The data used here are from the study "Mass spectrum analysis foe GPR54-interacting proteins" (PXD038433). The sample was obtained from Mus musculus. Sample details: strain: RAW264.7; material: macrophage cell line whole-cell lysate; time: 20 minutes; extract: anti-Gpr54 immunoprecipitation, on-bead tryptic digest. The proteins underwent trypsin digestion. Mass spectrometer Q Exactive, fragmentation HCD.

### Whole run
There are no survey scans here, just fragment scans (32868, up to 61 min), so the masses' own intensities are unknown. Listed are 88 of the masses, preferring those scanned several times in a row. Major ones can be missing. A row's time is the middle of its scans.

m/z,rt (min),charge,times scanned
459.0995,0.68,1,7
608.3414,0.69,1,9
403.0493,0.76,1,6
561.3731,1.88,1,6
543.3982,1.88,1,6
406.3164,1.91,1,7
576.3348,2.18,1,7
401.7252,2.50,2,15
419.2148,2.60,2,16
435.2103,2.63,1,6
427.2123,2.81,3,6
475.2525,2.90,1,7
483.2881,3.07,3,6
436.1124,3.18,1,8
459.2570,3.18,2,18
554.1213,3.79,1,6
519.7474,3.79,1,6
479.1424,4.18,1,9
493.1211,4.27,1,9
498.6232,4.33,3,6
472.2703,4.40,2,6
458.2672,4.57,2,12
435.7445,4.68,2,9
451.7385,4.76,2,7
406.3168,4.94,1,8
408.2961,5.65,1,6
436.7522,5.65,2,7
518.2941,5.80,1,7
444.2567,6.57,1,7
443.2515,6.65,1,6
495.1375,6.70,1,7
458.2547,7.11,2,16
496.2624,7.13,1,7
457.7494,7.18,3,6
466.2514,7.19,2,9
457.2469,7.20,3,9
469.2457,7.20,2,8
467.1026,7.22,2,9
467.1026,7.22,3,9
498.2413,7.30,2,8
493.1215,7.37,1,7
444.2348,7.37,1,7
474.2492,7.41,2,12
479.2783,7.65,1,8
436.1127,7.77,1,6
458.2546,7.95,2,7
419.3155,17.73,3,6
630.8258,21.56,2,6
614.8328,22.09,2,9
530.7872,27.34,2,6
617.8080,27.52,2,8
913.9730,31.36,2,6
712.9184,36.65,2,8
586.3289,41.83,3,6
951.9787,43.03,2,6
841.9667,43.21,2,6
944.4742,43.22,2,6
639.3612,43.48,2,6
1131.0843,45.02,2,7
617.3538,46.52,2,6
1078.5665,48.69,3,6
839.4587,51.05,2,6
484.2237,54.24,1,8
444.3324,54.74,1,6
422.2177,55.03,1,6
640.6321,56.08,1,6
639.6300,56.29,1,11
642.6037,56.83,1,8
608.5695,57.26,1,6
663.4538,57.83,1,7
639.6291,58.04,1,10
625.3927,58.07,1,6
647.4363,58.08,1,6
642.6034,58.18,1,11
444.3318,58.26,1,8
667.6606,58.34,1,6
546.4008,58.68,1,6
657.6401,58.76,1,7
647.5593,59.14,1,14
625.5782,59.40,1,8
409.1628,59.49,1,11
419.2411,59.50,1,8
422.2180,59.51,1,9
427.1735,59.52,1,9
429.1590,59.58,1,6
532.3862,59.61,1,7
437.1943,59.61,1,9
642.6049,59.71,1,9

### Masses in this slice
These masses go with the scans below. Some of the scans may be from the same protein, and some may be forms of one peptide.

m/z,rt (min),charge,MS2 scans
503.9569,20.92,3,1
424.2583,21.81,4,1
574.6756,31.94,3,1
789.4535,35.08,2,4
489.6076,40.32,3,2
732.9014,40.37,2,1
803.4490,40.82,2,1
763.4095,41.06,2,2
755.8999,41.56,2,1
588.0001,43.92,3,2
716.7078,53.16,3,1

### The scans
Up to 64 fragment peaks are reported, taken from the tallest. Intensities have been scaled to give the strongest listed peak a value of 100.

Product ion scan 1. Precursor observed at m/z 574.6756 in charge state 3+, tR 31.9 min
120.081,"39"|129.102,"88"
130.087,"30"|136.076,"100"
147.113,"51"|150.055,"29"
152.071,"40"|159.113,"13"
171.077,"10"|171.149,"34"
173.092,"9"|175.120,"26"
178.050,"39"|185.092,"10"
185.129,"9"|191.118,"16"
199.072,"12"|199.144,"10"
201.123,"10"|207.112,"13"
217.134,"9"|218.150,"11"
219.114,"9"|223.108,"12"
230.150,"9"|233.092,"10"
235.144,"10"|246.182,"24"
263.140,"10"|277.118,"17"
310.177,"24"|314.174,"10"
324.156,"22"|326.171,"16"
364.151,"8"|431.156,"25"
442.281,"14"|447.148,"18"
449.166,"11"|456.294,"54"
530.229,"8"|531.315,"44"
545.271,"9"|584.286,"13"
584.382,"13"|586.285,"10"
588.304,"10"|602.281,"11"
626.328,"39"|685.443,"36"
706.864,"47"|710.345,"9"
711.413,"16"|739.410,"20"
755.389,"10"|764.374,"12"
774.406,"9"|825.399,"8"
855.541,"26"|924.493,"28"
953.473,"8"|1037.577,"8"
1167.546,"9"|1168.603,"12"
Best hit: [Formyl]-VLRDNIQGITKPAIR
Certainty: 60%
Ions assigned: y1 +R = 175.120, y4 +PAI = 456.294, y6 +TK = 685.443, y8 +GI = 855.541, b5 = 626.328, b6 +I = 739.410, b8 +QG = 924.493, b9 +I = 1037.577, a6 = 711.413

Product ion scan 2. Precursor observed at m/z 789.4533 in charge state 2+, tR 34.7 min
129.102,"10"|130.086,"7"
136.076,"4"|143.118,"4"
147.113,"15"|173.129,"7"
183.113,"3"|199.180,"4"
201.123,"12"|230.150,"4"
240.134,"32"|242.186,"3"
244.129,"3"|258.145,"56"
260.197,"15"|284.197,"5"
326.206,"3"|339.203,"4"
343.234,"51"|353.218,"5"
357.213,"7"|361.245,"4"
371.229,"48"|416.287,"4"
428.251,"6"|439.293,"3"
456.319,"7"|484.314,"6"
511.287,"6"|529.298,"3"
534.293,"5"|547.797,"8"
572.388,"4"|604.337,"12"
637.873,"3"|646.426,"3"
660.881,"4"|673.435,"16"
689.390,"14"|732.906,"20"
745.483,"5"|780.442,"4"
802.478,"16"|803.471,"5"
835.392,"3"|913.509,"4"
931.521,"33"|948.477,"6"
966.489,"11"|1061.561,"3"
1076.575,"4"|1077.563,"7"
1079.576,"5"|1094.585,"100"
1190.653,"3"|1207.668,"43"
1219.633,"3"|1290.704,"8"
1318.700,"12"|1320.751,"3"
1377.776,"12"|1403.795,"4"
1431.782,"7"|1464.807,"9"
Best hit: ISGLIYEETRGVLK
Certainty: 99%
Ions assigned: y1 +K = 147.113, y2 +L = 260.197, y4 +GV = 416.287, y5 +R = 572.388, y6 +T = 673.435, y7 +E = 802.478, y8 +E = 931.521, y9 +Y = 1094.585, y9^2 = 547.797, y10 +I = 1207.668, y10^2 = 604.337, y11 +L = 1320.751, y11^2 = 660.881, y12 +G = 1377.776, y12^2 = 689.390, y13 +S = 1464.807, y13^2 = 732.906, b2 +IS = 201.123, b3 +G = 258.145, b4 +L = 371.229, b5 +I = 484.314, b11 = 1219.633, b12 +V = 1318.700, b13 +L = 1431.782, y1-H2O = 129.102, y1-NH3 = 130.086, y2-H2O = 242.186, y8-H2O = 913.509, y9-H2O = 1076.575, y9-NH3 = 1077.563, b2-H2O = 183.113, b3-H2O = 240.134, b4-H2O = 353.218, a2 = 173.129, a3 = 230.150, a4 = 343.234, a5 = 456.319, a12 = 1290.704, a13 = 1403.795, prec-H2O^2 = 780.442, internal GLI = 284.197, imm Y = 136.076

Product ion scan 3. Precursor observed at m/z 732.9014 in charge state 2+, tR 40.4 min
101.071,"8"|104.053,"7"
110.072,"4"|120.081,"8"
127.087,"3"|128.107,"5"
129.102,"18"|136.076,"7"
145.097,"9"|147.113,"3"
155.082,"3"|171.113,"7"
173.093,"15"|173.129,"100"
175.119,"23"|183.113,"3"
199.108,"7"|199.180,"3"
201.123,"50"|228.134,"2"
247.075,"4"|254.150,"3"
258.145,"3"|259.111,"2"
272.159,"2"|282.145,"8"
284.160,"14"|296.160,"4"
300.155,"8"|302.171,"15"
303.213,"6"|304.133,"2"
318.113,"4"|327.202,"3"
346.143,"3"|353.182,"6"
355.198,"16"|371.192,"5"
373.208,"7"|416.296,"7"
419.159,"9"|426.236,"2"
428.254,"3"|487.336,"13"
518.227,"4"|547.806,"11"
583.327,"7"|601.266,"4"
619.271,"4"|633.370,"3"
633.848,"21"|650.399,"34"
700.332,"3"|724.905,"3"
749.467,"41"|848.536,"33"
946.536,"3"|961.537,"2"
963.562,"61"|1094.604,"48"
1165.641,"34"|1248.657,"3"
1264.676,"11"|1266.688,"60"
Best hit: TVTAM[Oxidation]D[Dehydrated]VVYALKR
Certainty: 35%
Other candidates: TVT[Dehydrated]AM[Oxidation]DVVYALKR, 25%
Ions assigned (best match): y1 +R = 175.119, y2 +K = 303.213, y3 +L = 416.296, y4 +A = 487.336, y5 +Y = 650.399, y6 +V = 749.467, y7 +V = 848.536, y11 = 1264.676, b2 +TV = 201.123, b3 +T = 302.171, b4 +A = 373.208, y5-NH3 = 633.370, b2-H2O = 183.113, b3-H2O = 284.160, b4-H2O = 355.198, a2 = 173.129, internal TA-CO = 145.097, internal TA-H2O = 155.082, internal TA = 173.093, internal VTA-H2O = 254.150, internal VTA = 272.159, internal D[Dehydrated]VV = 296.160, imm M = 104.053, imm Y = 136.076

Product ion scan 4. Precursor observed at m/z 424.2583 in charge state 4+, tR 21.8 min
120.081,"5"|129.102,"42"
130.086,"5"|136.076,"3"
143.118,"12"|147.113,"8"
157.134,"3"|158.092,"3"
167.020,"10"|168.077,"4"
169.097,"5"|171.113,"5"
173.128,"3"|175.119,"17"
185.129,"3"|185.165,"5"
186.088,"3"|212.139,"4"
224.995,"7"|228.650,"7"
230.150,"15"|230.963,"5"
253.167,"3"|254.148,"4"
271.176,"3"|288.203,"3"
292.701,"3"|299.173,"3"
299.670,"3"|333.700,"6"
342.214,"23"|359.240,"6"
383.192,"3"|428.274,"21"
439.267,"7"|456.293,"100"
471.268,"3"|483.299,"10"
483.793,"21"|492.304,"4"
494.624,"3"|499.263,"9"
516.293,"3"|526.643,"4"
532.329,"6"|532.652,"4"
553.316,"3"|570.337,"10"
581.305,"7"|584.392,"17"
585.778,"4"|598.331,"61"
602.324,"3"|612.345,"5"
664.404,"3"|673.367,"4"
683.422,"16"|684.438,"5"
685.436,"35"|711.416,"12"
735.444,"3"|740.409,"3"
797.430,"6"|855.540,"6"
Best hit: VLRDNIQGITKPAIR
Certainty: 99%
Ions assigned: y1 +R = 175.119, y2 +I = 288.203, y3 +A = 359.240, y4 +P = 456.293, y4^2 = 228.650, y5 +K = 584.392, y5^2 = 292.701, y6 +T = 685.436, y8 +GI = 855.540, y8^2 = 428.274, y9^2 +Q = 492.304, y13^3 = 494.624, b5 = 598.331, b5^2 = 299.670, b6 +I = 711.416, y1-NH3 = 158.092, y2-NH3 = 271.176, y3-NH3 = 342.214, y4-NH3 = 439.267, y9-H2O^2 = 483.299, y9-NH3^2 = 483.793, b5-NH3 = 581.305, a2 = 185.165, a5 = 570.337, a6 = 683.422, internal GI-CO = 143.118, internal AI-CO = 157.134, internal PA = 169.097, internal GI = 171.113, internal AI = 185.129, internal QG = 186.088, internal TK-H2O = 212.139, internal TK = 230.150, internal IQG = 299.173, internal LRDN = 499.263

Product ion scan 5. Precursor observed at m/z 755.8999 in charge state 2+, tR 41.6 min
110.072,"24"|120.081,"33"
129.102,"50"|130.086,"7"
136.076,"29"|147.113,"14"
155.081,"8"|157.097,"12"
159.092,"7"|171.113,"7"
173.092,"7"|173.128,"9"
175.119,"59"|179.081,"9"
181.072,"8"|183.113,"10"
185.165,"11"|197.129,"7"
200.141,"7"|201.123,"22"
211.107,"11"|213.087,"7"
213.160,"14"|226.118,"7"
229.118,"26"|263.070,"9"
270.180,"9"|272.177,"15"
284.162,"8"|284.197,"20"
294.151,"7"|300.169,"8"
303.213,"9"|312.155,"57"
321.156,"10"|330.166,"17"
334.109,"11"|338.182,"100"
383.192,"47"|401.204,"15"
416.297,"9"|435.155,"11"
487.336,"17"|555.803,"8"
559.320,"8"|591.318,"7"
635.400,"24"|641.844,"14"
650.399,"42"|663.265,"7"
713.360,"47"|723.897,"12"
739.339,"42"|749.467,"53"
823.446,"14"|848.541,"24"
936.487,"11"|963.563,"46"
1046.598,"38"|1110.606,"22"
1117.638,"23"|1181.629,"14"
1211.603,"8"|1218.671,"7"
Best hit: [Formyl]-TVTAM[Oxidation]DVVYALKR
Certainty: 90%
Ions assigned: y1 +R = 175.119, y2 +K = 303.213, y3 +L = 416.297, y4 +A = 487.336, y5 +Y = 650.399, y6 +V = 749.467, y7 +V = 848.541, y8 +D = 963.563, y9 +M[Oxidation] = 1110.606, y9^2 = 555.803, y10 +A = 1181.629, y10^2 = 591.318, y11^2 +T = 641.844, b2 +[Formyl]-TV = 229.118, b3 +T = 330.166, b4 +A = 401.204, b6 +M[Oxidation]D = 663.265, y9-CH4SO = 1046.598, y10-CH4SO = 1117.638, y10-CH4SO^2 = 559.320, b2-H2O = 211.107, b3-H2O = 312.155, b4-H2O = 383.192, a2 = 201.123, prec-CH4SO^2 = 723.897, internal TA-H2O = 155.081, internal TA = 173.092, internal M[Oxidation]D = 263.070, internal AM[Oxidation]D = 334.109, internal TAM[Oxidation]D = 435.155, imm Y = 136.076

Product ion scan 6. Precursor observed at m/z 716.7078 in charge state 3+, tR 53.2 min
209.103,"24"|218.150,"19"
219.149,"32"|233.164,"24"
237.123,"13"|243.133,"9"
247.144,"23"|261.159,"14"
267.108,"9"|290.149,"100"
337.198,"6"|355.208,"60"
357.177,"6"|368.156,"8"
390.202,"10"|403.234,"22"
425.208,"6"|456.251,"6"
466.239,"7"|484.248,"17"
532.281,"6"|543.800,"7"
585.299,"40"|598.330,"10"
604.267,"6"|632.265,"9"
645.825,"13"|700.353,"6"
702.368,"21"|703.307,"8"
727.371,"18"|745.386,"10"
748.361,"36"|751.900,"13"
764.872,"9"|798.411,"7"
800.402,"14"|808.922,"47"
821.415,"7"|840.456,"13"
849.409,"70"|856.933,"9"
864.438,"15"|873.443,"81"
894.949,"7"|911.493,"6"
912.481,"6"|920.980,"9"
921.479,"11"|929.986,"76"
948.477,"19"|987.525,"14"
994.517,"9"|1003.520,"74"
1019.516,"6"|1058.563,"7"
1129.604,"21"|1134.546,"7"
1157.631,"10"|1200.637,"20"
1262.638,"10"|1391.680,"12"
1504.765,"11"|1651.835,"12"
Best hit: [Carbamyl]-VFLENVIRDAVTYTEHAK
Certainty: 90%
Ions assigned: y2 +AK = 218.150, y3 +H = 355.208, y4 +E = 484.248, y5 +T = 585.299, y6 +Y = 748.361, y7 +T = 849.409, y7^2 = 425.208, y8 +V = 948.477, y9 +A = 1019.516, y10 +D = 1134.546, y11^2 +R = 645.825, y12^2 +I = 702.368, y13^2 +V = 751.900, y14^2 +N = 808.922, y15^2 +E = 873.443, y16^2 +L = 929.986, y17^2 +F = 1003.520, b2 +[Carbamyl]-VF = 290.149, b3 +L = 403.234, b4 +E = 532.281, b6 +NV = 745.386, b9 +IRD = 1129.604, b10 +A = 1200.637, y3-H2O = 337.198, y4-H2O = 466.239, y14-NH3^2 = 800.402, y15-H2O^2 = 864.438, y16-H2O^2 = 920.980, y16-NH3^2 = 921.479, y17-H2O^2 = 994.517, b6-H2O = 727.371, b7-H2O = 840.456, internal HA = 209.103, internal FL-CO = 233.164, internal LE = 243.133, internal FL = 261.159, internal EH = 267.108, internal LEN = 357.177, internal TEH = 368.156, internal FLE = 390.202

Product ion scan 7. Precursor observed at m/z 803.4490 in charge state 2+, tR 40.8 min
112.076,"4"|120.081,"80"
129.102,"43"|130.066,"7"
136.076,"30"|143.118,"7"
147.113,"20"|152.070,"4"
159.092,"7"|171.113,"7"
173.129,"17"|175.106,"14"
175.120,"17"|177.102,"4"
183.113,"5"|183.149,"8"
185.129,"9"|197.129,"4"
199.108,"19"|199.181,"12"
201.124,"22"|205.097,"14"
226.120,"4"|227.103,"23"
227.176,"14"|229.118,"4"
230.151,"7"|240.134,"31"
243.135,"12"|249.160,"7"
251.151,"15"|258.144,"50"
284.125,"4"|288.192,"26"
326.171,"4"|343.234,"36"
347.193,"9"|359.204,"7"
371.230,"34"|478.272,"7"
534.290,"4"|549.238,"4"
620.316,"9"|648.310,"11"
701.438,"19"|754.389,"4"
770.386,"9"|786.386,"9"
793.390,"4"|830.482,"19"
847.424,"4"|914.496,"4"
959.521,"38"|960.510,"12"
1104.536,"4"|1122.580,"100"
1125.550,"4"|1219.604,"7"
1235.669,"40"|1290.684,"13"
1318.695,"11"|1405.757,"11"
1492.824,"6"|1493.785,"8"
Best hit: none found

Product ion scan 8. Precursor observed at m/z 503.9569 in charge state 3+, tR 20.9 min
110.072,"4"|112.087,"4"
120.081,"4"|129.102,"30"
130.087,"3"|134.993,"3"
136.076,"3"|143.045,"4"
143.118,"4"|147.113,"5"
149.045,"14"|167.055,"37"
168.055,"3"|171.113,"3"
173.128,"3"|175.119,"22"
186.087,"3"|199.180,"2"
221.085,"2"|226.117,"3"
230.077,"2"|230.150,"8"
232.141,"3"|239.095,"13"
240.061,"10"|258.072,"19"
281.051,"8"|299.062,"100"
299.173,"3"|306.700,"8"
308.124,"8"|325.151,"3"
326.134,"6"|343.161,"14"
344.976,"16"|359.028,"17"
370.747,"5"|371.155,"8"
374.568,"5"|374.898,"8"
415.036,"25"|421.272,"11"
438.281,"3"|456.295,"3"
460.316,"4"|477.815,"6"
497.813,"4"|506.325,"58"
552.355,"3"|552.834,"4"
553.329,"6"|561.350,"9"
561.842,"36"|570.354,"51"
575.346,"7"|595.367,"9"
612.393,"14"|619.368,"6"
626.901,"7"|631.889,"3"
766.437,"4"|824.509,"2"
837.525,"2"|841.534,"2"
Best hit: [Formyl]-DNIQGITKPAIRR
Certainty: 80%
Ions assigned: y1 +R = 175.119, y5 = 612.393, y5^2 = 306.700, y6^2 +K = 370.747, y7 +T = 841.534, y7^2 = 421.272, y8^2 +I = 477.815, y9^2 +G = 506.325, y10^2 +Q = 570.354, y11^2 +I = 626.901, b2 +[Formyl]-DN = 258.072, b3 +I = 371.155, y5-NH3 = 595.367, y7-NH3 = 824.509, y9-NH3^2 = 497.813, y10-H2O^2 = 561.350, y10-NH3^2 = 561.842, b2-H2O = 240.061, a2 = 230.077, a3 = 343.161, internal GI-CO = 143.118, internal GI = 171.113, internal QG = 186.087, internal TK = 230.150, internal IQG = 299.173, internal PAIR = 438.281, imm R-NH3 = 112.087

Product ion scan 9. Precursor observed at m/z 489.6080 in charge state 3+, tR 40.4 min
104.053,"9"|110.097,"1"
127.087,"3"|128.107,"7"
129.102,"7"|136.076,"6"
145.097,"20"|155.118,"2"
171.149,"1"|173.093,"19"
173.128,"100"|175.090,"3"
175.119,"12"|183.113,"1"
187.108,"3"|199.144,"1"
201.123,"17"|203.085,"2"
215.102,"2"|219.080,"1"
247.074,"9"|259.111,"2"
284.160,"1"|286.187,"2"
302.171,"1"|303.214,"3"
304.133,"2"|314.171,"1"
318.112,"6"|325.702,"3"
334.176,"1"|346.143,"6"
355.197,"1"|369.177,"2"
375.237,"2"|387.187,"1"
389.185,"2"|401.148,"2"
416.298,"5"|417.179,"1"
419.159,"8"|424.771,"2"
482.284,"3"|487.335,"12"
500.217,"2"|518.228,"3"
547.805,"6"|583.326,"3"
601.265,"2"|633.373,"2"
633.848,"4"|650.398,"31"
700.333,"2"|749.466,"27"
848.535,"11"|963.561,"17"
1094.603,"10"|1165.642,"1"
Against scan 5, the neutral mass is about 43.98 Da lighter. Shared peaks include that scan's y1, y2, y3, y4, y5, y6, y7 and y8.
Best hit: TVTAMDVVYALKR
Certainty: 99%
Ions assigned: y1 +R = 175.119, y2 +K = 303.214, y3 +L = 416.298, y4 +A = 487.335, y5 +Y = 650.398, y5^2 = 325.702, y6 +V = 749.466, y6^2 = 375.237, y7 +V = 848.535, y7^2 = 424.771, y8 +D = 963.561, y8^2 = 482.284, y9 +M = 1094.603, y9^2 = 547.805, y10 +A = 1165.642, y10^2 = 583.326, y11^2 +T = 633.848, b2 +TV = 201.123, b3 +T = 302.171, y2-NH3 = 286.187, y5-NH3 = 633.373, b2-H2O = 183.113, b3-H2O = 284.160, b4-H2O = 355.197, b6-H2O = 601.265, b7-H2O = 700.333, a2 = 173.128, internal TA-CO = 145.097, internal VV-CO = 171.149, internal TA = 173.093, internal AM-CO = 175.090, internal DV-CO = 187.108, internal VV = 199.144, internal AM = 203.085, internal DV = 215.102, internal MD-CO = 219.080, internal MD = 247.074, internal TAM = 304.133, internal DVV = 314.171, internal AMD = 318.112, internal VYA = 334.176, internal MDV = 346.143, internal AMDV = 417.179, internal TAMD = 419.159, imm M = 104.053, imm Y = 136.076

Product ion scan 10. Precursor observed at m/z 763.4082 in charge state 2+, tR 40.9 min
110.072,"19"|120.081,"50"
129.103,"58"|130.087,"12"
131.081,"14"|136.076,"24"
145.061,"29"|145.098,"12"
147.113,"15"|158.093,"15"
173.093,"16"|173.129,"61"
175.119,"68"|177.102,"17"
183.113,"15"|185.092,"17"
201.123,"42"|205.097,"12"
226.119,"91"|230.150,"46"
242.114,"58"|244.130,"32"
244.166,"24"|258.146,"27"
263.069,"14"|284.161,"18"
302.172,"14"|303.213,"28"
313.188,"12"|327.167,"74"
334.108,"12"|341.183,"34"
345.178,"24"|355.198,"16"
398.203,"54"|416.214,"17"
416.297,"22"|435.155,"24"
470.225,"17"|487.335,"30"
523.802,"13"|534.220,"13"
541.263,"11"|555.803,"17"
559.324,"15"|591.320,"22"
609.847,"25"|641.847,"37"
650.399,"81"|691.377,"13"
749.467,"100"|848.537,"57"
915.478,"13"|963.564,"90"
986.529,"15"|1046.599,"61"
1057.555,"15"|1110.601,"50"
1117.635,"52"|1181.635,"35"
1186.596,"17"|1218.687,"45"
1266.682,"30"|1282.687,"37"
Compared with scan 5, this peptide measures about 15.02 Da heavier. Shared peaks include that scan's y6, y7, y8, y9, y9^2, y10, y10^2 and y11^2. Moved by the same mass: that scan's b2 to 244.130, b3 to 345.178, b4 to 416.214.
Best hit: [Carbamyl]-TVTAM[Oxidation]DVVYALKR
Certainty: 90%
Ions assigned: y1 +R = 175.119, y2 +K = 303.213, y3 +L = 416.297, y4 +A = 487.335, y5 +Y = 650.399, y6 +V = 749.467, y7 +V = 848.537, y8 +D = 963.564, y9 +M[Oxidation] = 1110.601, y9^2 = 555.803, y10 +A = 1181.635, y10^2 = 591.320, y11 +T = 1282.687, y11^2 = 641.847, y12^2 +V = 691.377, b1 +[Carbamyl]-T = 145.061, b2 +V = 244.130, b3 +T = 345.178, b4 +A = 416.214, y1-NH3 = 158.093, y9-CH4SO = 1046.599, y9-CH4SO^2 = 523.802, y10-CH4SO = 1117.635, y10-CH4SO^2 = 559.324, y11-CH4SO = 1218.687, y11-CH4SO^2 = 609.847, b2-H2O = 226.119, b3-H2O = 327.167, b4-H2O = 398.203, internal TA-CO = 145.098, internal TA = 173.093, internal VT-CO = 173.129, internal VT-H2O = 183.113, internal VT = 201.123, internal M[Oxidation]D = 263.069, internal AM[Oxidation]D = 334.108, internal TAM[Oxidation]D = 435.155, imm Y = 136.076

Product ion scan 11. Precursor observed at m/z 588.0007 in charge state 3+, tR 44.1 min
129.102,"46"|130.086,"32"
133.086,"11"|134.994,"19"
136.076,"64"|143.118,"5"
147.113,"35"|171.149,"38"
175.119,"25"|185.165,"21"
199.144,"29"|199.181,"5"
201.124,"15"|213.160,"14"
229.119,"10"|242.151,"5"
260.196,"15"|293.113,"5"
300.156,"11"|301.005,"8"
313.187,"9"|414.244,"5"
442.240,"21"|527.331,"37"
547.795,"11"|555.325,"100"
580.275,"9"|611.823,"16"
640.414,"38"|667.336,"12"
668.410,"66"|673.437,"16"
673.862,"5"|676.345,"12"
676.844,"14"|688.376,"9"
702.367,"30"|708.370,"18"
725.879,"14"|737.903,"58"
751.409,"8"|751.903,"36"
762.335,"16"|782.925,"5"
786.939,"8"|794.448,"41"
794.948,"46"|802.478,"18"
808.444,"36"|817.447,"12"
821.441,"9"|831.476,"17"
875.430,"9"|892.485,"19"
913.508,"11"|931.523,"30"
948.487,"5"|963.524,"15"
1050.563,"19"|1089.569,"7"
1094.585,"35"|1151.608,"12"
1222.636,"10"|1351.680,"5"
Against scan 2, the neutral mass is about 184.09 Da heavier. The peaks in common include that scan's y1, y2, y6, y7, y8, y9 and y9^2. Shifted by that mass: that scan's b3 to 442.240 (b4 here), b4 to 555.325 (b5 here), b5 to 668.410 (b6 here).
Best hit: [Formyl]-RISGLIYEETRGVLK
Certainty: 55%
Other candidates: RIS[Formyl]GLIYEETRGVLK, 10%
Ions assigned (best match): y1 +K = 147.113, y2 +L = 260.196, y6 = 673.437, y7 +E = 802.478, y8 +E = 931.523, y9 +Y = 1094.585, y9^2 = 547.795, b4 = 442.240, b5 +L = 555.325, b6 +I = 668.410, b7 +Y = 831.476, b11^2 = 673.862, b12^2 +G = 702.367, b13^2 +V = 751.903, b14^2 +L = 808.444, y1-H2O = 129.102, y1-NH3 = 130.086, y8-H2O = 913.508, a4 = 414.244, a5 = 527.331, a6 = 640.414, internal VL-CO = 185.165, internal IS = 201.124, internal VL = 213.160, internal YE = 293.113, imm Y = 136.076

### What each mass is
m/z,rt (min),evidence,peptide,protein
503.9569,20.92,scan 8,[Formyl]-DNIQGITKPAIRR (uncertain),"H4c1, if the peptide is right"
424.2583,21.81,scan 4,VLRDNIQGITKPAIR,H4c1
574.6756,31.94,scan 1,[Formyl]-VLRDNIQGITKPAIR (uncertain),"H4c1, if the peptide is right"
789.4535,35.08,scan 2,ISGLIYEETRGVLK,H4c1
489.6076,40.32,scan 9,TVTAMDVVYALKR,H4c1
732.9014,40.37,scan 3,TVTAM[Oxidation]D[Dehydrated]VVYALKR (only a guess),"H4c1, if the peptide is right"
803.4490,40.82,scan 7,unlabelled,-
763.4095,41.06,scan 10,[Carbamyl]-TVTAM[Oxidation]DVVYALKR,H4c1
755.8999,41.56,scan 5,[Formyl]-TVTAM[Oxidation]DVVYALKR,H4c1
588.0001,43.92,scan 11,[Formyl]-RISGLIYEETRGVLK (uncertain),"H4c1, if the peptide is right"
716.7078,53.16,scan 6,[Carbamyl]-VFLENVIRDAVTYTEHAK,H4c1

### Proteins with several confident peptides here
- Scans 2, 4, 5, 6, 9 and 10: 4 peptides of Histone H4 (H4c1, P62806). These scans cover residues 22-36, 47-78 and 81-93 of its 103 residues. Scans 1, 3, 8 and 11 may belong here too.